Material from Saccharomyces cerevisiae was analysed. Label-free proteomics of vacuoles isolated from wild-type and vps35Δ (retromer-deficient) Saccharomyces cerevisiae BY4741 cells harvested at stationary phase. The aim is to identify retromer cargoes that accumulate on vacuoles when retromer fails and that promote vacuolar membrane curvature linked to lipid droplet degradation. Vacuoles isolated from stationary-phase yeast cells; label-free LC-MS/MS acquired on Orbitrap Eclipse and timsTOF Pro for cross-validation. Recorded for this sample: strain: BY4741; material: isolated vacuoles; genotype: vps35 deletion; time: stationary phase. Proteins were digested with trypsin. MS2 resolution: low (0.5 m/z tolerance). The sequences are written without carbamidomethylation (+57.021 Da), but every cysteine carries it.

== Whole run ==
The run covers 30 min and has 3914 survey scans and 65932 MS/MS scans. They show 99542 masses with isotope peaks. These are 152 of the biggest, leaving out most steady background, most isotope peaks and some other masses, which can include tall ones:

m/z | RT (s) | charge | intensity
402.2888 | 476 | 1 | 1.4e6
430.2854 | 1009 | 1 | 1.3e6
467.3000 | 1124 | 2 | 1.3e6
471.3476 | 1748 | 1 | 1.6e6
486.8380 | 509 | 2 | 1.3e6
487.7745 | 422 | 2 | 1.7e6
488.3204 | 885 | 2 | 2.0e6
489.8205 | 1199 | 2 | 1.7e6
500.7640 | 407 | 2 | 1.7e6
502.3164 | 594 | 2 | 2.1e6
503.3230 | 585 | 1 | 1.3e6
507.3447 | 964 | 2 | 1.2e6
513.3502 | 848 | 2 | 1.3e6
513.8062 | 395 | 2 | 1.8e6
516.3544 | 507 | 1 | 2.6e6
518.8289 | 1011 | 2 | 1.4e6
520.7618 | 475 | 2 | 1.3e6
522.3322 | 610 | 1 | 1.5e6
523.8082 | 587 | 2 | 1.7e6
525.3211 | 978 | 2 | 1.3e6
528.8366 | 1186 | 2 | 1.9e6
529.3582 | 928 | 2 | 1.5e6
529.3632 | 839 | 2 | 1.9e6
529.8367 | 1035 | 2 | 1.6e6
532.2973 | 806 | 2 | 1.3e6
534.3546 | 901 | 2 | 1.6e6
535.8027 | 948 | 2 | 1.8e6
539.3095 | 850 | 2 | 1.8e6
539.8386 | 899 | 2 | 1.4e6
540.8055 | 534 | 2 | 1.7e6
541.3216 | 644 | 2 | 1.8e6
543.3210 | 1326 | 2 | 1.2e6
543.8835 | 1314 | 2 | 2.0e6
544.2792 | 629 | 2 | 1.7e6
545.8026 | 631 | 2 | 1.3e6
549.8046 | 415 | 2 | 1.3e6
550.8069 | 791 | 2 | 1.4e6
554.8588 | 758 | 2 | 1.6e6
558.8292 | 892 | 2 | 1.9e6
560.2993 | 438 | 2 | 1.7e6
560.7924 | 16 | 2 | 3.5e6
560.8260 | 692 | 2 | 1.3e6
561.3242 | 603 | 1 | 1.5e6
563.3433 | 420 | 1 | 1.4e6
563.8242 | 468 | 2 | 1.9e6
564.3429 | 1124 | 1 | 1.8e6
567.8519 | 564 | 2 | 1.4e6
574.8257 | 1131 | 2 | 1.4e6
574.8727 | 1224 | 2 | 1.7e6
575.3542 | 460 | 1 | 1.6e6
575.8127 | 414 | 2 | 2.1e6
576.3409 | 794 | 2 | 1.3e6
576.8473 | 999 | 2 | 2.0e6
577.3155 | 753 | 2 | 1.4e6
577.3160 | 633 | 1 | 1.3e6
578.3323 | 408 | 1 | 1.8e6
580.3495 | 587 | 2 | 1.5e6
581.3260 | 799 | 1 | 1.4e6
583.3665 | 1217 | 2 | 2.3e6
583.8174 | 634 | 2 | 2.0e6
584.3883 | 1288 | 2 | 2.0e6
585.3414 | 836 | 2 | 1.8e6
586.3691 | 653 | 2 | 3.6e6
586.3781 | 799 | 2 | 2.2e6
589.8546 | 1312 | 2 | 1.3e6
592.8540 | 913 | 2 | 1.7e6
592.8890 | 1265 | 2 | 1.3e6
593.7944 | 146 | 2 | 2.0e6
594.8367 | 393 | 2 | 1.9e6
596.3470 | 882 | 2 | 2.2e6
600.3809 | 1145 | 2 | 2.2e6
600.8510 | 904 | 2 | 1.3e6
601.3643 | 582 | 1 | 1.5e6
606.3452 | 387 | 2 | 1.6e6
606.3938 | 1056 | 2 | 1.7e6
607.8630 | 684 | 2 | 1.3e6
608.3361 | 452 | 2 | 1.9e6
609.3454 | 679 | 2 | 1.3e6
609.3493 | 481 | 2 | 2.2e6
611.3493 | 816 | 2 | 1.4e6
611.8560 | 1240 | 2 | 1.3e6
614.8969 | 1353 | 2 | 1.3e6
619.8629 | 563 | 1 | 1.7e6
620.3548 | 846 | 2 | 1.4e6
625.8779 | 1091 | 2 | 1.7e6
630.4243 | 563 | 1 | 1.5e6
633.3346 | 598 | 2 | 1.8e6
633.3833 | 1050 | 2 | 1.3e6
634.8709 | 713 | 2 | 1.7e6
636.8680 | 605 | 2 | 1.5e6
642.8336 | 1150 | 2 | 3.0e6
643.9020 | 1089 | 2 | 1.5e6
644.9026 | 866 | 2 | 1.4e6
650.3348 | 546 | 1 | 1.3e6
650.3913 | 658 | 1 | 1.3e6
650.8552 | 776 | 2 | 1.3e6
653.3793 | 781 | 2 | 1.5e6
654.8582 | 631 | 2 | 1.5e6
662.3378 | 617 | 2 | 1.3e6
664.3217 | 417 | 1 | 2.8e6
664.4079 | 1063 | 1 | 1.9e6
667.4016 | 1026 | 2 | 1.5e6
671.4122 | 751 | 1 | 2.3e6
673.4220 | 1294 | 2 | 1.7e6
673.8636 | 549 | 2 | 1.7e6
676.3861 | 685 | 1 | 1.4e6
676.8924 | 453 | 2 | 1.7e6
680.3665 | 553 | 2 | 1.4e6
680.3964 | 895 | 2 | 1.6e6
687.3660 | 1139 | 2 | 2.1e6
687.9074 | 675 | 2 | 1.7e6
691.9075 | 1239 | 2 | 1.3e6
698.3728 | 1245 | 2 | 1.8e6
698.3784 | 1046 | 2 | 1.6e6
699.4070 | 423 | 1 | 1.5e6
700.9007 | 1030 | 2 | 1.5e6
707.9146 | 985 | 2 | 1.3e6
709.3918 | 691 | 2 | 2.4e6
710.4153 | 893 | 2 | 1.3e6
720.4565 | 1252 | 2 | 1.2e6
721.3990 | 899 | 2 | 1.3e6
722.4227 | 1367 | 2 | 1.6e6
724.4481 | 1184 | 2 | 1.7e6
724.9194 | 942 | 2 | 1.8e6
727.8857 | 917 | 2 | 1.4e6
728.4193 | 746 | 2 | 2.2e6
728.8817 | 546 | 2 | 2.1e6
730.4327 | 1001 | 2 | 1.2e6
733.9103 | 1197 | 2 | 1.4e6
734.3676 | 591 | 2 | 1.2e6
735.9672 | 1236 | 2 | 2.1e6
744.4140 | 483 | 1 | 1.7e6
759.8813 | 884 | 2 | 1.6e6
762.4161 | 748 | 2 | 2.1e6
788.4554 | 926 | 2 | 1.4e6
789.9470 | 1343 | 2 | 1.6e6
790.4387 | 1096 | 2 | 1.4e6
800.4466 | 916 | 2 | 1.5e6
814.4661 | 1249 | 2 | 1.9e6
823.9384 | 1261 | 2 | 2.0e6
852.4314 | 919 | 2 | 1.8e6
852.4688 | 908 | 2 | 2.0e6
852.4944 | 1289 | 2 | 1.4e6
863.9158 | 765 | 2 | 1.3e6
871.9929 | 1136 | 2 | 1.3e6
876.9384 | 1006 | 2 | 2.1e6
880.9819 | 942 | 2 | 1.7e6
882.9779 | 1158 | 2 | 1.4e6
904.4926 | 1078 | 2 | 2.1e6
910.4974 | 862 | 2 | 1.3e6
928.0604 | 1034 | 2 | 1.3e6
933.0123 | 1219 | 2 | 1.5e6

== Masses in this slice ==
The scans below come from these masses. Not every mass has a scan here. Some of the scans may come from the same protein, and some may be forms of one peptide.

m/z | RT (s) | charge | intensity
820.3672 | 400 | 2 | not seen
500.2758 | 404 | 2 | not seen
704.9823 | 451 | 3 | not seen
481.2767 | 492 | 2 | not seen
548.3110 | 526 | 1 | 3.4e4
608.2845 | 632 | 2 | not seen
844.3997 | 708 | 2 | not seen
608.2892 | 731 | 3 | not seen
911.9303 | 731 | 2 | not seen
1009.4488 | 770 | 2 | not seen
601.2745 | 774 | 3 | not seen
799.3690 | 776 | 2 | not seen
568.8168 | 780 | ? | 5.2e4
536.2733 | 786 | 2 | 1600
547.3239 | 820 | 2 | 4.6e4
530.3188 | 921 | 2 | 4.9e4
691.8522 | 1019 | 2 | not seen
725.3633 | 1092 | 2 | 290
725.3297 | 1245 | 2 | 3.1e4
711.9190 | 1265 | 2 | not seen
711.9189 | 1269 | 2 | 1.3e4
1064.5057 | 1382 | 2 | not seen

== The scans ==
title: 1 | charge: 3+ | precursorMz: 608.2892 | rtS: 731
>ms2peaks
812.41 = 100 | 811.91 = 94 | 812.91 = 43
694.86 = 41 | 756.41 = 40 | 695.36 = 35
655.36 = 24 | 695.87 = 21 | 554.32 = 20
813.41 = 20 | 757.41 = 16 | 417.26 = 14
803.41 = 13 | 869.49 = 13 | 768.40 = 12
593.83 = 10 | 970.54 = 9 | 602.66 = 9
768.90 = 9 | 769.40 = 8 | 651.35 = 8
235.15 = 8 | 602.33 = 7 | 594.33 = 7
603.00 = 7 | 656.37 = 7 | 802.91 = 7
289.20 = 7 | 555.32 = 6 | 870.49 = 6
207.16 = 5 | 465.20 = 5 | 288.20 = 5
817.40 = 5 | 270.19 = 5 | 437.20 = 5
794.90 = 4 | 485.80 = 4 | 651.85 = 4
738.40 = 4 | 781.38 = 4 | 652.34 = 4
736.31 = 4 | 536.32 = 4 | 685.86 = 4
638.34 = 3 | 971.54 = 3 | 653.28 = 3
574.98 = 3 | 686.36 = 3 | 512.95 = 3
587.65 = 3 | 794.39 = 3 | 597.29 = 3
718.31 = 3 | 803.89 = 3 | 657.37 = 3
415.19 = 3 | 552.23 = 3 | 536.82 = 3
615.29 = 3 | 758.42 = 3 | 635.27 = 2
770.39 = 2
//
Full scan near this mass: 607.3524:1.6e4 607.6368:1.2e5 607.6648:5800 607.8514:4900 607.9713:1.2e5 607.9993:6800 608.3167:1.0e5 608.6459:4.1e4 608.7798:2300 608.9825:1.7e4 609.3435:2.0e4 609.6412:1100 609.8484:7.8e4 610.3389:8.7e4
Fragment matches: y2 (289.20), y3 (417.26), y4 (554.32), y5 (655.36), y6 (756.41), y7 (869.49), y8 (970.54), y8++ (485.80), y10++ (593.83), y11++ (651.35), y12++ (694.86), y14++ (811.91), b3 (288.20), y5-NH3 (638.34), y6-H2O (738.40), b3-H2O (270.19), precursor-H2O+++ (602.66), y4 iso1 (555.32), y5 iso1 (656.37), y6 iso1 (757.41), y7 iso1 (870.49), y8 iso1 (971.54)
First choice: TVSFSDDTTLTTHQNR
ID confidence: 99%

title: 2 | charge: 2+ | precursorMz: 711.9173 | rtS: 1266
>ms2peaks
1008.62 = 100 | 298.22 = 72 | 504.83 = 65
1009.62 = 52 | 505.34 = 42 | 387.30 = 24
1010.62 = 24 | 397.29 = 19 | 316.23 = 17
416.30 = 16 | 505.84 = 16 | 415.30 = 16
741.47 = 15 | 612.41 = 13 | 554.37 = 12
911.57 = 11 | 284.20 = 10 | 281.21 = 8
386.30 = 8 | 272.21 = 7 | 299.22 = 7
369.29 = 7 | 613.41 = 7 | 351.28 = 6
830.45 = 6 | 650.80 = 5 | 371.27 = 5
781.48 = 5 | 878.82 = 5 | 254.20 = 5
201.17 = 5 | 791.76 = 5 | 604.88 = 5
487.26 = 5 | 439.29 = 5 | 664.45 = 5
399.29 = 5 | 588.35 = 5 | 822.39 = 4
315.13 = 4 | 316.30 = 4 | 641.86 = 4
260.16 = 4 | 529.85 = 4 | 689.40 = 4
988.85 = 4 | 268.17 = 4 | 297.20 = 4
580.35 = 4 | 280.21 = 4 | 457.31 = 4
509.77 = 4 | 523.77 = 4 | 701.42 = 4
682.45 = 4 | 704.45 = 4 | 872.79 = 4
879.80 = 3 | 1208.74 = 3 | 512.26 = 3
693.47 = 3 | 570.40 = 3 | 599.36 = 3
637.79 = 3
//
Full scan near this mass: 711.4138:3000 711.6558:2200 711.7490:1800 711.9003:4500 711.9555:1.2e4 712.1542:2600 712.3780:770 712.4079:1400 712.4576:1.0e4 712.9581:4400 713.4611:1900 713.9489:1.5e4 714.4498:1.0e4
Fragment matches: y5 (612.41), y6 (741.47), y6++ (371.27), y8 (911.57), y9 (1008.62), y9++ (504.83), y10++ (554.37), y11 (1208.74), y11++ (604.88), b3 (316.23), b4 (415.30), b5 (512.26), b7 (682.45), b3-H2O (298.22), b4-H2O (397.29), b7-H2O (664.45), a4 (387.30), y5 iso1 (613.41), y9 iso1 (1009.62)
First choice: ITTVPGLENIRPL
ID confidence: 99%

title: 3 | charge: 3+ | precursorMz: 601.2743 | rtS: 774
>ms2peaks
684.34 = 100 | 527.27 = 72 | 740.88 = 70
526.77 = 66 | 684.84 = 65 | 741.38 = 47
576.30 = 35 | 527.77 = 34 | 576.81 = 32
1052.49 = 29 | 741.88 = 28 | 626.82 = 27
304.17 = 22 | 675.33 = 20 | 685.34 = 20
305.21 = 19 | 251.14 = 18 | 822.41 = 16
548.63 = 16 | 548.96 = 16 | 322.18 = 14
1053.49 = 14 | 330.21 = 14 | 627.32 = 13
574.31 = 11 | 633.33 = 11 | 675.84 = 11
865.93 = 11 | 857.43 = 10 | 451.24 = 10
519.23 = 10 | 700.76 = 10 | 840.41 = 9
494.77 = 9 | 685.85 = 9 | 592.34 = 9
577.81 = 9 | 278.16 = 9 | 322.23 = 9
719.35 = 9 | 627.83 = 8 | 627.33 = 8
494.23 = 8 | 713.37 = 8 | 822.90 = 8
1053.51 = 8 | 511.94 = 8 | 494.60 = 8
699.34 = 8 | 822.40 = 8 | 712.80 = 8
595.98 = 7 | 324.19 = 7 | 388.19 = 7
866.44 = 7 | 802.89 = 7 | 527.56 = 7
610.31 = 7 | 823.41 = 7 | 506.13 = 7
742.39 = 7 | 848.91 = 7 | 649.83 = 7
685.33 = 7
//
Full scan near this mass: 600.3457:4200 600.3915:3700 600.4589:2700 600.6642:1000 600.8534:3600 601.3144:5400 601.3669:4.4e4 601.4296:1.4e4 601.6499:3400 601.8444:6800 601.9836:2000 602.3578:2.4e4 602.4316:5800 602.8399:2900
Fragment matches: y4 (574.31), y6 (840.41), y8 (1052.49), y8++ (526.77), y9++ (576.30), y10++ (626.82), y11++ (684.34), y13+++ (548.96), y14++ (865.93), b6-H2O (633.33), b3-H2O or y2-H2O (304.17), y2 or b3 (322.18), y12++ or b13++ (740.88), y13++ or y6-H2O (822.41), y8 iso1 (1053.49)
First choice: ASYLDTVPDEHHDFR
ID confidence: 99%

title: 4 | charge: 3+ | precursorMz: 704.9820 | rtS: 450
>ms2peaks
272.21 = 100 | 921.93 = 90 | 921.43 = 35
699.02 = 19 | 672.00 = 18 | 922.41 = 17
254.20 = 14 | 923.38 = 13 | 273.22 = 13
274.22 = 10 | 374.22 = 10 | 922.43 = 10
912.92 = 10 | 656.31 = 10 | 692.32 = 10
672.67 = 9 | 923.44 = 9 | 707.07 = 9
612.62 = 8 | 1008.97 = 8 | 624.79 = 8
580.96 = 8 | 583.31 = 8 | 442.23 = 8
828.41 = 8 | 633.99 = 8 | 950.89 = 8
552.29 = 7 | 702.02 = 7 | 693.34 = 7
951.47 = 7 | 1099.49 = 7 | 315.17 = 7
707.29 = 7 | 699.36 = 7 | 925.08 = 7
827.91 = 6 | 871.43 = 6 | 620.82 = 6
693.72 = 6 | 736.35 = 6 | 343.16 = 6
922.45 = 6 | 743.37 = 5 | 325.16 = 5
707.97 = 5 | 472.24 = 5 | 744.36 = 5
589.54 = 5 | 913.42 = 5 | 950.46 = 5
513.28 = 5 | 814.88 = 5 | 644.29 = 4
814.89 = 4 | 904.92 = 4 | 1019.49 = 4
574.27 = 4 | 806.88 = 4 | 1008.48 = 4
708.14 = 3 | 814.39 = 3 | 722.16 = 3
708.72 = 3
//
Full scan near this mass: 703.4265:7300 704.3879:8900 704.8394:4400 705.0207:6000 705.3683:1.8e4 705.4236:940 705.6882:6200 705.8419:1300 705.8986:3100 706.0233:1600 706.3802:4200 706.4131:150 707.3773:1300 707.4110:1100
Fragment matches: y2 (272.21), y16+++ (580.96), y19+++ (672.00), b5-H2O (442.23), b13-H2O++ (656.31), y2-H2O or b3-H2O (254.20), y17++ or b18++ (921.43), precursor-H2O+++ (699.02)
First choice: VDGTSPADDHNYGGSRPDPR
ID confidence: 80%

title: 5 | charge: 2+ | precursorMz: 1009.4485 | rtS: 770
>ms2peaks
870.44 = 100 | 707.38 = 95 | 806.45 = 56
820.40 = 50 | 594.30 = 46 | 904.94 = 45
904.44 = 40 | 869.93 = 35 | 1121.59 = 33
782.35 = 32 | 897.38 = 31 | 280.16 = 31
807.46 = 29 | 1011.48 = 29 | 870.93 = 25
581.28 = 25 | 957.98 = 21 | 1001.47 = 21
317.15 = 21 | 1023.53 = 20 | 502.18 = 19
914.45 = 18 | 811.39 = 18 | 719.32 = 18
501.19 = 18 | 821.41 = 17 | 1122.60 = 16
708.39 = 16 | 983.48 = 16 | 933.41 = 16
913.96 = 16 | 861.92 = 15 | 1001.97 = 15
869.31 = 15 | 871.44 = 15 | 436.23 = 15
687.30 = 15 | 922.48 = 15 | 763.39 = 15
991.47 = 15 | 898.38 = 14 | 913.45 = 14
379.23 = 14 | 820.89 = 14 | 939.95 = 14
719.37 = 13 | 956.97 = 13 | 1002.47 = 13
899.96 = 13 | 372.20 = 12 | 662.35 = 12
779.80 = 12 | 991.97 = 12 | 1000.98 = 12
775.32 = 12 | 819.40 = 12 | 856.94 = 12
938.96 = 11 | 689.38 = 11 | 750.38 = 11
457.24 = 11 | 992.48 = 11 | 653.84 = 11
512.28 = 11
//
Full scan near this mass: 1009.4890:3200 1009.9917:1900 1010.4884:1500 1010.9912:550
Fragment matches: y3 (280.16), y4 (379.23), y6 (581.28), y8 (782.35), y9 (897.38), b4 (436.23), b6 (594.30), b7 (707.38), b8 (806.45), b11 (1121.59), b16++ (820.40), b17++ (869.93), b7-H2O (689.38), b9-NH3 (904.44), b7 iso1 (708.39), b8 iso1 (807.46), y9 iso1 (898.38), b11 iso1 (1122.60)
First choice: HPSNASIVDTVDSNSDVSSS
ID confidence: 99%

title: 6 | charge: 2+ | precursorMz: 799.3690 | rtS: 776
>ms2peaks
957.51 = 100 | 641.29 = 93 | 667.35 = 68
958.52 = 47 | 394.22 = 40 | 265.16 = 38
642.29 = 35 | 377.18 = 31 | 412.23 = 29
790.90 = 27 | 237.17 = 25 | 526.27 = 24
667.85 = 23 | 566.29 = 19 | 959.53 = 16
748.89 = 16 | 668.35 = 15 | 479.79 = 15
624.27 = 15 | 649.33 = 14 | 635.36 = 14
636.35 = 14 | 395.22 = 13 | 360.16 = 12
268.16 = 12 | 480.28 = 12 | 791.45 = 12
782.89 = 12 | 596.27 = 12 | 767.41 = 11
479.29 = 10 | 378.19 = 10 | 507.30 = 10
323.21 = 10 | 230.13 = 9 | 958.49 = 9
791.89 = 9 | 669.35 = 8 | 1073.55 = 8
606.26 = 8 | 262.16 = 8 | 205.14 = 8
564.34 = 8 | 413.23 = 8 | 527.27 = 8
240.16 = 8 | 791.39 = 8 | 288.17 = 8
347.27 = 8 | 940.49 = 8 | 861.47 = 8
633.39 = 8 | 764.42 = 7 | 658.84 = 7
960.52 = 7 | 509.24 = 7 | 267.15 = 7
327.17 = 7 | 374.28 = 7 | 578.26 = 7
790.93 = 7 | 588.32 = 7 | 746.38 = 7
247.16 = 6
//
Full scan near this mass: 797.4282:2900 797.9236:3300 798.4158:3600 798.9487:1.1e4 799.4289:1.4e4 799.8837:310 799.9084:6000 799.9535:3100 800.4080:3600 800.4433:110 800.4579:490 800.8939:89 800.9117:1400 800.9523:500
Fragment matches: y3 (394.22), y4 (507.30), y5 (635.36), y8 (957.51), y8++ (479.29), y11++ (667.35), y12++ (748.89), b2 (265.16), b3 (412.23), b4 (526.27), b5 (641.29), y3-NH3 (377.18), y6-NH3 (746.38), y8-NH3 (940.49), b2-H2O (247.16), b4-NH3 (509.24), b5-NH3 (624.27), b9-H2O (1073.55), a2 (237.17), y3-NH3 iso1 (378.19), y3 iso1 (395.22), b3 iso1 (413.23), b4 iso1 (527.27), b5 iso1 (642.29), y8 iso1 (958.49)
First choice: TYFNDPPQQICSK
ID confidence: 99%

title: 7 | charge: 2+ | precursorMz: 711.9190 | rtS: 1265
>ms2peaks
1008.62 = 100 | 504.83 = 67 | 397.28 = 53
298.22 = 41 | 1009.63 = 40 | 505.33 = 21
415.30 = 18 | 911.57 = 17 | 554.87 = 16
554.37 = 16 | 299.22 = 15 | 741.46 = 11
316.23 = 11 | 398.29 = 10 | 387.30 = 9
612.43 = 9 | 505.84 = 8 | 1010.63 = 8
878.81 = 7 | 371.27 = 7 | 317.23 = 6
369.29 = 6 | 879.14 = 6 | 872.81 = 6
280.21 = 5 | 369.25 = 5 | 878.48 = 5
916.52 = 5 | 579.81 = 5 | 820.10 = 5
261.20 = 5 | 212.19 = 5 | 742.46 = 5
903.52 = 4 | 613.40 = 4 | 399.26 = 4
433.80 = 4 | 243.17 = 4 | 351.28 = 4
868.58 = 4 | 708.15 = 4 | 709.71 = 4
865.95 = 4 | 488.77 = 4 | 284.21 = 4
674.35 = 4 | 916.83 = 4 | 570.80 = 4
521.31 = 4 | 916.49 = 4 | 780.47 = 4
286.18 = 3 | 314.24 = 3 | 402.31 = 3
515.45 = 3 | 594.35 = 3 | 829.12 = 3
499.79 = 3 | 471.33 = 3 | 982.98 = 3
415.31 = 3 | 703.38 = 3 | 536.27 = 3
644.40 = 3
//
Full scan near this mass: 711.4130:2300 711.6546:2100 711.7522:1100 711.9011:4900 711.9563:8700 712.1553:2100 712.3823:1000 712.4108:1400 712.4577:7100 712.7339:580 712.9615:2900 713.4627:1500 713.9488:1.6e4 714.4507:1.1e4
The same precursor as scan 2 and at about the same time. The peaks in common include that scan's b4, y5, y6, y6++, y8, y9, y9++ and y10++.
Fragment matches: y5 (612.43), y6 (741.46), y6++ (371.27), y8 (911.57), y9 (1008.62), y9++ (504.83), y10++ (554.37), b3 (316.23), b4 (415.30), b3-H2O (298.22), b4-H2O (397.28), a4 (387.30), b4-H2O iso1 (398.29), y5 iso1 (613.40), y6 iso1 (742.46), y9 iso1 (1009.63)
First choice: ITTVPGLENIRPL
ID confidence: 65%

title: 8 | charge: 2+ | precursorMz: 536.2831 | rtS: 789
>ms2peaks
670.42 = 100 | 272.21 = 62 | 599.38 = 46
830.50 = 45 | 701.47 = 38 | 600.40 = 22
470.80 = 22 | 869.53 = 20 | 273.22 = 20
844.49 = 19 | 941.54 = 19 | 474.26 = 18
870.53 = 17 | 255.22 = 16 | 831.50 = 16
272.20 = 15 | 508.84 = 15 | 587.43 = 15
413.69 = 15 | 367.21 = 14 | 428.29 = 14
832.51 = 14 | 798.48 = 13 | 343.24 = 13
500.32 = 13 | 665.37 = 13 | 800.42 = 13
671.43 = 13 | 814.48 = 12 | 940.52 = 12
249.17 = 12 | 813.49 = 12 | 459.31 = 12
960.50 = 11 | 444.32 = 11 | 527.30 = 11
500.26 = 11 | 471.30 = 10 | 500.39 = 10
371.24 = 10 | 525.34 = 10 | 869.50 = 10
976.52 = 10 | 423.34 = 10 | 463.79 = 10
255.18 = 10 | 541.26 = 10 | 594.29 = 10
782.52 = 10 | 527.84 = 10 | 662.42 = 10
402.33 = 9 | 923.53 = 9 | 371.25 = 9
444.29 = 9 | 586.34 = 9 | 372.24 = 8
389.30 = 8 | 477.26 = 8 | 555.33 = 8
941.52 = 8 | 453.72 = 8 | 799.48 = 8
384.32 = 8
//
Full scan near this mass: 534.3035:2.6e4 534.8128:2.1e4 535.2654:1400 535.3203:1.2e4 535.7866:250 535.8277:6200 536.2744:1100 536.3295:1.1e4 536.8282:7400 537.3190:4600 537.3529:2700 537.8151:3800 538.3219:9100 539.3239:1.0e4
Fragment matches: y2 (272.21), y4 (500.32), y5 (599.38), y6 (670.42), y7 (798.48), y8 (869.53), y9 (940.52), y9++ (470.80), b4 (402.33), b8 (800.42), y2-NH3 (255.22), y9-NH3 (923.53), b4-H2O (384.32), b6-NH3 (555.33), precursor-H2O++ (527.30), y5 iso1 (600.40), y6 iso1 (671.43), y7 iso1 (799.48), y9 iso1 (941.52)
First choice: MAAQAVLDPR
ID confidence: 99%

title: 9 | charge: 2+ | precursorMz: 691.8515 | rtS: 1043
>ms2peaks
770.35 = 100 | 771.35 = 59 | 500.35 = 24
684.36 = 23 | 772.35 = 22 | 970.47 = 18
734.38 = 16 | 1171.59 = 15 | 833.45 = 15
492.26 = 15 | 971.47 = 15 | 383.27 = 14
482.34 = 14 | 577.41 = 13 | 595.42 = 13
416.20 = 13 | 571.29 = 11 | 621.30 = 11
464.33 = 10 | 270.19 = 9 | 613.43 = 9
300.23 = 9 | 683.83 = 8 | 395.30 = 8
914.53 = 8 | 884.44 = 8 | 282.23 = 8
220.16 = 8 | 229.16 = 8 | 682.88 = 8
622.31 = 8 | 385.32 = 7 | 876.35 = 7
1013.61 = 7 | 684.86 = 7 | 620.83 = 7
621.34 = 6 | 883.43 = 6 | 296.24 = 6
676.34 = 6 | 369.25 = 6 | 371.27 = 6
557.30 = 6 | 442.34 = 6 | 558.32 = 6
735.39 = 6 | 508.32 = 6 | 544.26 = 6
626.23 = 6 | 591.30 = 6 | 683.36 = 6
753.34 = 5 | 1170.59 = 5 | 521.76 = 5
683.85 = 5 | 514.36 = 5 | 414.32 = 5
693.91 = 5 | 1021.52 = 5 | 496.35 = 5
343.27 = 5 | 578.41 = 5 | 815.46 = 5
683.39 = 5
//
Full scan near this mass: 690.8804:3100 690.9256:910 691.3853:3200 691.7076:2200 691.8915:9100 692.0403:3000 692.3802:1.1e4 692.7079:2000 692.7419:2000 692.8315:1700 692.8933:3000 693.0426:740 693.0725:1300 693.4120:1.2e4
Fragment matches: y3 (416.20), y4 (544.26), y6 (770.35), y7 (883.43), y7++ (442.34), y8 (970.47), y10 (1170.59), b3 (300.23), b5 (500.35), b6 (613.43), y6-NH3 (753.34), b3-H2O (282.23), b4-H2O (395.30), b5-H2O (482.34), b6-H2O (595.42), a4 (385.32), precursor-H2O++ (682.88), precursor-NH3++ (683.83), y6 iso1 (771.35)
First choice: IVSISIPEQHEM
ID confidence: 99%

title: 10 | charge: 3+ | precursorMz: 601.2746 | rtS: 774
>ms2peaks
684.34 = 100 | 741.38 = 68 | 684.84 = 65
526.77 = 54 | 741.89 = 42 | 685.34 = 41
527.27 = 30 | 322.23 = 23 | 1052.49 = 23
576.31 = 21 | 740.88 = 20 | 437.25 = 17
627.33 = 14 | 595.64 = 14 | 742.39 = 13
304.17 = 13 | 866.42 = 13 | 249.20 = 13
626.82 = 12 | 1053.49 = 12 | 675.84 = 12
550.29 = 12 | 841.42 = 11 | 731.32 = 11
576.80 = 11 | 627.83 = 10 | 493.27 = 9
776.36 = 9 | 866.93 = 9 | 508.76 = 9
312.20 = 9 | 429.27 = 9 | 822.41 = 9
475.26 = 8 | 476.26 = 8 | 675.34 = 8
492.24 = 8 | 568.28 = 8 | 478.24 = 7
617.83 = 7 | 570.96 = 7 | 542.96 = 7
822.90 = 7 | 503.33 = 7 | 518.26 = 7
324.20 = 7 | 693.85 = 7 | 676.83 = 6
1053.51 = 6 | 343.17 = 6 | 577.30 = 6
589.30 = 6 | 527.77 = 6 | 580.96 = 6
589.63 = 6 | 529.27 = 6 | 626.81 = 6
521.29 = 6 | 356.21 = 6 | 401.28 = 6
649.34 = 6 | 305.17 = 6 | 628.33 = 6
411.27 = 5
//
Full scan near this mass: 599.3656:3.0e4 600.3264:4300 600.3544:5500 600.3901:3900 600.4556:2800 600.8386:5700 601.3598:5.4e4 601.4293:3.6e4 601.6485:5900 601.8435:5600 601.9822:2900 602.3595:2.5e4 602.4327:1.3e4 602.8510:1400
Same precursor as scan 3 and at about the same time. Recurring here: that scan's y8, y8++, y9++, y10++ and y11++.
Fragment matches: y2 (322.23), y3 (437.25), y5++ (356.21), y7++ (478.24), y8 (1052.49), y8++ (526.77), y9++ (576.31), y10++ (626.82), y11++ (684.34), b5 (550.29), y10-H2O++ (617.83), b3-H2O or y2-H2O (304.17), y12++ or b13++ (740.88), y13++ or y6-H2O (822.41), precursor-H2O+++ (595.64), y8 iso1 (1053.49)
First choice: ASYLDTVPDEHHDFR
ID confidence: 99%

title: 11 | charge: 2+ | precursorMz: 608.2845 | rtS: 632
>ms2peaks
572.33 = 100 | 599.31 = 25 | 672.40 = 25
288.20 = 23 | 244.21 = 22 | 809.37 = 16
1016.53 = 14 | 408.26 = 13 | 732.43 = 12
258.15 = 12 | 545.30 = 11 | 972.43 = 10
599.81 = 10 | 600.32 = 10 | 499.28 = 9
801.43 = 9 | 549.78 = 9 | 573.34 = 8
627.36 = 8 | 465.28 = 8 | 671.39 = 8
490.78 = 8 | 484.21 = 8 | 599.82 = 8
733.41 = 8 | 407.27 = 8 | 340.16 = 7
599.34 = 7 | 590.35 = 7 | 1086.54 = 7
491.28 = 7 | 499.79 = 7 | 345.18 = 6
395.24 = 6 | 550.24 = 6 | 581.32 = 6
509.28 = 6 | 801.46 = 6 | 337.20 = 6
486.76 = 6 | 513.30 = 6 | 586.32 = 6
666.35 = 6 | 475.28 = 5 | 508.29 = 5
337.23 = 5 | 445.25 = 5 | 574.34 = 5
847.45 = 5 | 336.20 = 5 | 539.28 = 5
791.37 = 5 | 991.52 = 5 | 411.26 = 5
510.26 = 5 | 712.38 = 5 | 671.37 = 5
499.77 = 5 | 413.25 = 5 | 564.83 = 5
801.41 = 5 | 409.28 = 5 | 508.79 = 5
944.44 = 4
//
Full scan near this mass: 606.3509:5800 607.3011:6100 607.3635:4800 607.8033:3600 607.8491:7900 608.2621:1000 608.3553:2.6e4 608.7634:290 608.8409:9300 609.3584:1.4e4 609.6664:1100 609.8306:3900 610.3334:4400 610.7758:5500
Fragment matches: y2 (244.21), y3 (407.27), y6 (732.43), y9 (991.52), b3 (340.16), b5 (484.21), b6 (581.32), b8 (809.37), b9 (972.43), y7-H2O (801.43), b8-H2O (791.37), a7 (666.35), a9 (944.44), precursor-H2O++ (599.31)
First choice: HSDGSPLDYPK
ID confidence: 99%

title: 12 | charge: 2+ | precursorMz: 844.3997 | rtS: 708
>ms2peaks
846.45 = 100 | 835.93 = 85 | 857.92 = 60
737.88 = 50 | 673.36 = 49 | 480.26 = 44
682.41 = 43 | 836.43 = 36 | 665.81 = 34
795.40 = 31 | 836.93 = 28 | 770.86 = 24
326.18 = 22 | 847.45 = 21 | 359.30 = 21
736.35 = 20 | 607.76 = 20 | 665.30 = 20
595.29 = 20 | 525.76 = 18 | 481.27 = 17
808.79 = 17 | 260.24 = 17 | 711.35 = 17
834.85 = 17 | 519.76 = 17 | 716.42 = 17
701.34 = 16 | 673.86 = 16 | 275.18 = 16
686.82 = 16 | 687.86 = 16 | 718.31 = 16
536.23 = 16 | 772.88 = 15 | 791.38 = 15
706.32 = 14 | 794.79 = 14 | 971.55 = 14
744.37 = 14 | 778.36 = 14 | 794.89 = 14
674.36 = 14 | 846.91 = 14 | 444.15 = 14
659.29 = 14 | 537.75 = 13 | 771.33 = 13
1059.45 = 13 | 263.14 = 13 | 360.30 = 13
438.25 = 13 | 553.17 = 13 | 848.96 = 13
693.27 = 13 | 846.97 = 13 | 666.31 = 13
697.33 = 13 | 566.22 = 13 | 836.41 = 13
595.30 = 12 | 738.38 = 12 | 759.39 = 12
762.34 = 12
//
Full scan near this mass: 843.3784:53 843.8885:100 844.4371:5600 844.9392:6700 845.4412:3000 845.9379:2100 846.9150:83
Fragment matches: y2 (260.24), y3 (359.30), y6 (716.42), y11++ (673.36), y12++ (737.88), y13++ (794.89), b4 (480.26), b5 (595.29), b3-NH3 (326.18), b4 iso1 (481.27)
First choice: VNEHDTFENNEVLK
ID confidence: 99%

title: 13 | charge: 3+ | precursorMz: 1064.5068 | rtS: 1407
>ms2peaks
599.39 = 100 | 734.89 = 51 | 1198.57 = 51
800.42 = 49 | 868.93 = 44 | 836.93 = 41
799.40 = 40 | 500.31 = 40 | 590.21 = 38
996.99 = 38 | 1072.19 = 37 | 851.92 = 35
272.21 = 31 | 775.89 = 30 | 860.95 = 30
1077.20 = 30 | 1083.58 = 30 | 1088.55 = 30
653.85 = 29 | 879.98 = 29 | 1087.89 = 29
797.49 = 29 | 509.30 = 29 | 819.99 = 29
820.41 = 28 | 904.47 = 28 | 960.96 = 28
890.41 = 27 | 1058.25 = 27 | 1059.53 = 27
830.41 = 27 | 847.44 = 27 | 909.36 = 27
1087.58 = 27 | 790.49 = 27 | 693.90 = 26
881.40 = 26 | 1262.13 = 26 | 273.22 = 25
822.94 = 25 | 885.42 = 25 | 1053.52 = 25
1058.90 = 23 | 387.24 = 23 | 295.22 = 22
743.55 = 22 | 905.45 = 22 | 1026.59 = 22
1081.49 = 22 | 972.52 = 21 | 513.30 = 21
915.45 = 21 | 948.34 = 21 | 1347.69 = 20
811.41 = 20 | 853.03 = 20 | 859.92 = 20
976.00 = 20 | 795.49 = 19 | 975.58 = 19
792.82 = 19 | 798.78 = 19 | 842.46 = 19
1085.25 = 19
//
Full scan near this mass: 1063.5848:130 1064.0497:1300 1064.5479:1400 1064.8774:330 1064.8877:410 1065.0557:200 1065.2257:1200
Against scan 8, this peptide measures about 2119.95 Da heavier. The peaks in common include scan 8's y2, y4 and y5.
Fragment matches: y2 (272.21), y3 (387.24), y4 (500.31), y5 (599.39), b14++ (775.89), b16++ (868.93), b17++ (904.47), b19++ (996.99), y10-H2O (1053.52), b10-NH3 (1087.58), b16-H2O++ (859.92), precursor-H2O+++ (1058.90)
First choice: QHYSATPTAFVTMDSVANAQMAAQAVLDPR
ID confidence: 90%

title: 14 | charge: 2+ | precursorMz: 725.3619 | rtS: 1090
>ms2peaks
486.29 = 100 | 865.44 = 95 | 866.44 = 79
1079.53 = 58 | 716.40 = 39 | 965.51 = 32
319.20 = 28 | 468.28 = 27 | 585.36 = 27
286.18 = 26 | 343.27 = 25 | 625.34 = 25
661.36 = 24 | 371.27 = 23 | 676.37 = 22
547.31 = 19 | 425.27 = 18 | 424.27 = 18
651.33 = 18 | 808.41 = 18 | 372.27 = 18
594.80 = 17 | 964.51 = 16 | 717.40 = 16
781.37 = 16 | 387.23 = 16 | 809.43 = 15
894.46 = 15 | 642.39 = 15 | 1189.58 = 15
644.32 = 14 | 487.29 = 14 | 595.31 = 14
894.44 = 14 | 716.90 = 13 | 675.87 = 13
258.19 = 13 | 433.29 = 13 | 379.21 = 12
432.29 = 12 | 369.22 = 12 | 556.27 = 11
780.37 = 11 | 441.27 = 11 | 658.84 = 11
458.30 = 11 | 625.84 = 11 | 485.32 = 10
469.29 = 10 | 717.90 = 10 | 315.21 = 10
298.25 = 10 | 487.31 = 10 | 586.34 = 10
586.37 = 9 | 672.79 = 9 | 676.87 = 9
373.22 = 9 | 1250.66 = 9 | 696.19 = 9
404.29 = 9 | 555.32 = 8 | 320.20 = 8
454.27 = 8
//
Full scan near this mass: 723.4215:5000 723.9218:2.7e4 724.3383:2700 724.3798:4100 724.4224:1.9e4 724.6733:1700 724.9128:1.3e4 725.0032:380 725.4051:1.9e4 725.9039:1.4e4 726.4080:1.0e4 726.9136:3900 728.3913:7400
Fragment matches: y3 (319.20), y4 (432.29), y5 (547.31), y6 (661.36), y7 (808.41), y8 (865.44), y8++ (433.29), y9 (964.51), y10 (1079.53), y13++ (675.87), b3 (258.19), b4 (371.27), b5 (486.29), b6 (585.36), b7 (642.39), y6-NH3 (644.32), b5-H2O (468.28), a4 (343.27), a5 (458.30), precursor-H2O++ (716.40), b5-H2O iso1 (469.29), b5 iso1 (487.29), b6 iso1 (586.34)
First choice: VTGLDVGFNDLN[Deamidated]GK
ID confidence: 95%

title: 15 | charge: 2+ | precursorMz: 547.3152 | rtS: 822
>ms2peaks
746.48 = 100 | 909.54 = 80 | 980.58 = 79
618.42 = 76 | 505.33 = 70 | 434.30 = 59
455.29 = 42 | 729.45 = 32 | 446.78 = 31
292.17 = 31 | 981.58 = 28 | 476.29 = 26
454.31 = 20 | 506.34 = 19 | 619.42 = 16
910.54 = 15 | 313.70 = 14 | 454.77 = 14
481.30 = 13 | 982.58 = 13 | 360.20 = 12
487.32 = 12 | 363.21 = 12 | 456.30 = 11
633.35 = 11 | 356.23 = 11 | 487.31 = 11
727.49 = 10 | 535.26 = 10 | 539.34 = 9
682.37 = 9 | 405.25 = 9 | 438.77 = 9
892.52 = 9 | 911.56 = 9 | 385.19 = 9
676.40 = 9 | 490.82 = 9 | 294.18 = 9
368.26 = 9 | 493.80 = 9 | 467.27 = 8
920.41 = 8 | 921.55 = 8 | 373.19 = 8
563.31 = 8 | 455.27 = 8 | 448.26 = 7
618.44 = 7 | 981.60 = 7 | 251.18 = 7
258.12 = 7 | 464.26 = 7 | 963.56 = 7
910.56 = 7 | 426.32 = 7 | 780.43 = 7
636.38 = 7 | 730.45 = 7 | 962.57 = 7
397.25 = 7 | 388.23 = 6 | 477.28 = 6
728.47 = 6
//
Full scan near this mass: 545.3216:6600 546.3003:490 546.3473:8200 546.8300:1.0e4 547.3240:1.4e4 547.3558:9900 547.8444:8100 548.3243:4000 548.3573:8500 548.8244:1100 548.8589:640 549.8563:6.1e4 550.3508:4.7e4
Fragment matches: y4 (434.30), y5 (505.33), y6 (618.42), y7 (746.48), y8 (909.54), y8++ (455.29), y9 (980.58), y9++ (490.82), b4 (476.29), y5-H2O (487.32), y7-NH3 (729.45), y8-NH3 (892.52), y9-H2O (962.57), y9-NH3 (963.56), a4 (448.26), b4 iso1 (477.28), y5 iso1 (506.34), y7-NH3 iso1 (730.45), y8 iso1 (910.54), y9 iso1 (981.58)
First choice: IAYQLATSVK
ID confidence: 99%

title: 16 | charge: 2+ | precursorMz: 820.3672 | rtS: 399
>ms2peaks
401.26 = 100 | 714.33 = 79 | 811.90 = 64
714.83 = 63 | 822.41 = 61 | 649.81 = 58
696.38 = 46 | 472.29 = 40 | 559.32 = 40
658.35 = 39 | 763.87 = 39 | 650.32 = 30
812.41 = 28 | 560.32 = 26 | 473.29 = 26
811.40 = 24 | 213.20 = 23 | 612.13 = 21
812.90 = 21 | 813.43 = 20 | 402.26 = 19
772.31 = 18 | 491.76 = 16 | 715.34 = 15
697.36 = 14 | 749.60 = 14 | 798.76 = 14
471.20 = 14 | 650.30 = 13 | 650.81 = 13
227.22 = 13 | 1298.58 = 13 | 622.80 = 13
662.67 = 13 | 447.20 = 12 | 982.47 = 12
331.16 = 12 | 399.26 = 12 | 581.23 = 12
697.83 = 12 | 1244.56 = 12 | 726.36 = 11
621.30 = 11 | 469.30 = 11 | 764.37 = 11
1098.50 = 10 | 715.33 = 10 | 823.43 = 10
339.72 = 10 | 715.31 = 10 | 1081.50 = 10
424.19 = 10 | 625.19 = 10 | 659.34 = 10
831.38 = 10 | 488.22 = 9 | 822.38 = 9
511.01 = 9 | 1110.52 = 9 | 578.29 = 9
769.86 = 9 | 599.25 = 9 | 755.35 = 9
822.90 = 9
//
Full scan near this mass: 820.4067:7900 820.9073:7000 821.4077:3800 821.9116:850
Fragment matches: y3 (401.26), y4 (472.29), y5 (559.32), y6 (696.38), y9 (982.47), y9++ (491.76), y12++ (621.30), y13 (1298.58), y13++ (649.81), y14++ (714.33), y15++ (763.87), b2 (213.20), b4 (399.26), b7 (658.35), b11 (1081.50), b9-H2O (812.41), precursor-H2O++ (811.40), y3 iso1 (402.26), b7 iso1 (659.34)
First choice: IVEGSGDGDNHSAPER
ID confidence: 98%

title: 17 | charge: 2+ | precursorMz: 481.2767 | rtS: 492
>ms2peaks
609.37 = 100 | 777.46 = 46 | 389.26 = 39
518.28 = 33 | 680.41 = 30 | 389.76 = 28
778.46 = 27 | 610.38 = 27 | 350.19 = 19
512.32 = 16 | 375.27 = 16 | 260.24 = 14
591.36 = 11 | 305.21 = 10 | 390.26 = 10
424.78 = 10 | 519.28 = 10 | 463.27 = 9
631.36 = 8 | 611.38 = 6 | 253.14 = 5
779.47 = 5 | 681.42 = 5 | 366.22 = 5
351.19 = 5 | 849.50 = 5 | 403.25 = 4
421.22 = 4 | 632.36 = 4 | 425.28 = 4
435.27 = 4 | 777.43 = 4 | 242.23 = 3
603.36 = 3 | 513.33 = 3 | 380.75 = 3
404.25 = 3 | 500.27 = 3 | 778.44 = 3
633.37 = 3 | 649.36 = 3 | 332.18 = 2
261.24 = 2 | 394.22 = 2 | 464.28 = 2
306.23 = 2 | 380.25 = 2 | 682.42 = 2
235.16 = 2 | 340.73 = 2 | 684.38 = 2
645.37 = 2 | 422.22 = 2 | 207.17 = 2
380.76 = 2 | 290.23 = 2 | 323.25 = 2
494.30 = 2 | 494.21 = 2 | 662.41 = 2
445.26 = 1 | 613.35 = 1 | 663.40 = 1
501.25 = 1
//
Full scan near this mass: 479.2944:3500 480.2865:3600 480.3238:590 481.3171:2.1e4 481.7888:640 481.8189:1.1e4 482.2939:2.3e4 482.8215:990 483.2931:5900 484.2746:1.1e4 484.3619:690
Fragment matches: y2 (260.24), y3 (375.27), y4 (512.32), y5 (609.37), y5++ (305.21), y6 (680.41), y7 (777.46), y7++ (389.26), y8++ (424.78), y2-H2O (242.23), y5-H2O (591.36), y4 iso1 (513.33), y5 iso1 (610.38), y6 iso1 (681.42), y7 iso1 (778.44)
First choice: LAPAPHDIK
ID confidence: 99%

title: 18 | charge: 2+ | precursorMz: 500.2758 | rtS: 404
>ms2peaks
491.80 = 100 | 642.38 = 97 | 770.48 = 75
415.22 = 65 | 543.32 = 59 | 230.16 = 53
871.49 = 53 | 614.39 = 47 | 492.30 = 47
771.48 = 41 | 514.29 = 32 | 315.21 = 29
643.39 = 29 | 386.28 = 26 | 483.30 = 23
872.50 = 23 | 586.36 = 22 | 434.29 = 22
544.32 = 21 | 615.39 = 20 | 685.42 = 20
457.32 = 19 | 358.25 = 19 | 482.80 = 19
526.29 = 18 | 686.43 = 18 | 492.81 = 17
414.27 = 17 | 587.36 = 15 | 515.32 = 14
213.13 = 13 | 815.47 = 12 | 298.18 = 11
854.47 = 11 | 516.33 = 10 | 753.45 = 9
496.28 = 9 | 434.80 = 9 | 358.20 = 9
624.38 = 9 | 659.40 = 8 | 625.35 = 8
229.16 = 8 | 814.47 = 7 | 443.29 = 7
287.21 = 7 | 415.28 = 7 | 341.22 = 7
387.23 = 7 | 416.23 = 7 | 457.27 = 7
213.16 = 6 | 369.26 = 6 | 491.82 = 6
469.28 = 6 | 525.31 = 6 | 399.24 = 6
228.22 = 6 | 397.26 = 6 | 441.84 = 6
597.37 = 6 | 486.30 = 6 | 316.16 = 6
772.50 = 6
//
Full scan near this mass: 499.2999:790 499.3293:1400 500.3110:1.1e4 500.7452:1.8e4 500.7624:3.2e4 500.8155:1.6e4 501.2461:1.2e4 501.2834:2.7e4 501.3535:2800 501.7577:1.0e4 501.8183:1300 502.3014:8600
Fragment matches: y2 (230.16), y3 (358.25), y4 (457.32), y4++ (229.16), y5 (586.36), y6 (685.42), y7 (814.47), y8 (871.49), b3 (315.21), b4 (414.27), b5 (543.32), b6 (642.38), b7 (770.48), b8++ (434.29), y2-NH3 (213.13), y3-NH3 (341.22), y8-NH3 (854.47), b3-NH3 (298.18), b4-NH3 (397.26), b5-H2O (525.31), b5-NH3 (526.29), b6-H2O (624.38), b7-NH3 (753.45), a3 (287.21), b5 iso1 (544.32), b6 iso1 (643.39), b7 iso1 (771.48), y8 iso1 (872.50)
First choice: KGEVEVKPN
ID confidence: 99%

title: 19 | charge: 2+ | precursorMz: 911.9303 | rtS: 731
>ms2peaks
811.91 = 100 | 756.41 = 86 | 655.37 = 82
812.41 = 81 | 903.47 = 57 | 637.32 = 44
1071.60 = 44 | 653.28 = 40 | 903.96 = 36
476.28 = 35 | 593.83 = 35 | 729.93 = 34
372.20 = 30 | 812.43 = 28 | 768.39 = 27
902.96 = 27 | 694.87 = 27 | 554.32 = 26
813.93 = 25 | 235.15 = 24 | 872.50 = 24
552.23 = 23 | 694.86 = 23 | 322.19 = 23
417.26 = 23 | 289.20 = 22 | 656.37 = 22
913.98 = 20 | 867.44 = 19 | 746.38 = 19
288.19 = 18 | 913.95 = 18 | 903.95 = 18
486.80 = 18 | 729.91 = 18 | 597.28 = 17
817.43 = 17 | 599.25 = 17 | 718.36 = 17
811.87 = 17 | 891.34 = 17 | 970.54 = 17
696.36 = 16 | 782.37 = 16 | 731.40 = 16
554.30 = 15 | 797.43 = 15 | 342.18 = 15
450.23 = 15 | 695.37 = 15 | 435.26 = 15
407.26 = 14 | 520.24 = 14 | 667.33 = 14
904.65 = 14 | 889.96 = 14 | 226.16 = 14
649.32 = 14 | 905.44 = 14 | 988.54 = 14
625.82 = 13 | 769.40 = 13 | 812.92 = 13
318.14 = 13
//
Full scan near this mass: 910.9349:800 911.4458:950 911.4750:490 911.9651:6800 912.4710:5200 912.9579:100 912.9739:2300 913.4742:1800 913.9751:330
Same neutral mass as scan 1, in a different charge state and at about the same time. The peaks in common include scan 1's b3, y2, y4, y5, y6, y8, y10++ and y14++.
Fragment matches: y2 (289.20), y4 (554.32), y5 (655.37), y6 (756.41), y8 (970.54), y9 (1071.60), y10++ (593.83), y14++ (811.91), b3 (288.19), b4 (435.26), b6 (637.32), a4 (407.26), y3 or b4-H2O (417.26), y12++ or b13-H2O++ (694.86), precursor-H2O++ (902.96), y5 iso1 (656.37)
First choice: TVSFSDDTTLTTHQNR
ID confidence: 99%

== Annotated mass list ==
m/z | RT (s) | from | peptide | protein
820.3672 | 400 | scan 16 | IVEGSGDGDNHSAPER | CSC1
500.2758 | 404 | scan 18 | KGEVEVKPN | MHP1
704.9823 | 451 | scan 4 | VDGTSPADDHNYGGSRPDPR (uncertain) | MHP1, if the peptide is right
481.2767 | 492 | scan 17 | LAPAPHDIK | CSC1
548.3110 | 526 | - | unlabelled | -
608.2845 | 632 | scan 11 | HSDGSPLDYPK | SRF1
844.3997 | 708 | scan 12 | VNEHDTFENNEVLK | MHP1
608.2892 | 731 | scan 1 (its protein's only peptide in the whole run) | TVSFSDDTTLTTHQNR | GPI11 (rests on one peptide)
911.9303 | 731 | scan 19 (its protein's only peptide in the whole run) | TVSFSDDTTLTTHQNR | GPI11 (rests on one peptide)
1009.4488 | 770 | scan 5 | HPSNASIVDTVDSNSDVSSS | MHP1
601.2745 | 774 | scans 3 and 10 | ASYLDTVPDEHHDFR | CSC1
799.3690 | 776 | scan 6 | TYFNDPPQQICSK | MHP1
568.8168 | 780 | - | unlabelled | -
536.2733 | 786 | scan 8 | MAAQAVLDPR | CSC1
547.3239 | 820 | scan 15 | IAYQLATSVK | CSC1
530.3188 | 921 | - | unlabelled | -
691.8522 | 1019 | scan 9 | IVSISIPEQHEM | ADH6
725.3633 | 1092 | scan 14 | VTGLDVGFNDLN[Deamidated]GK | MHP1
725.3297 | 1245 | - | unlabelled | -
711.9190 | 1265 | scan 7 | ITTVPGLENIRPL (uncertain) | MHP1, if the peptide is right
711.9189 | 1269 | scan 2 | ITTVPGLENIRPL | MHP1
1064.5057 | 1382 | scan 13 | QHYSATPTAFVTMDSVANAQMAAQAVLDPR | CSC1

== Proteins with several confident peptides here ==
- Scans 2, 5, 6, 12, 14 and 18: 6 peptides of MAP-homologous protein 1 (MHP1, P43638). These scans cover residues 352-371, 434-446, 455-467, 471-479, 860-873 and 906-919 of its 1398 residues. Scans 4 and 7 may belong here too.
- Scans 3, 8, 10, 13, 15, 16 and 17: 6 peptides of Calcium permeable stress-gated cation channel 1 (CSC1, Q06538). These scans cover residues 12-26, 162-177, 376-405, 413-421 and 561-570 of its 782 residues.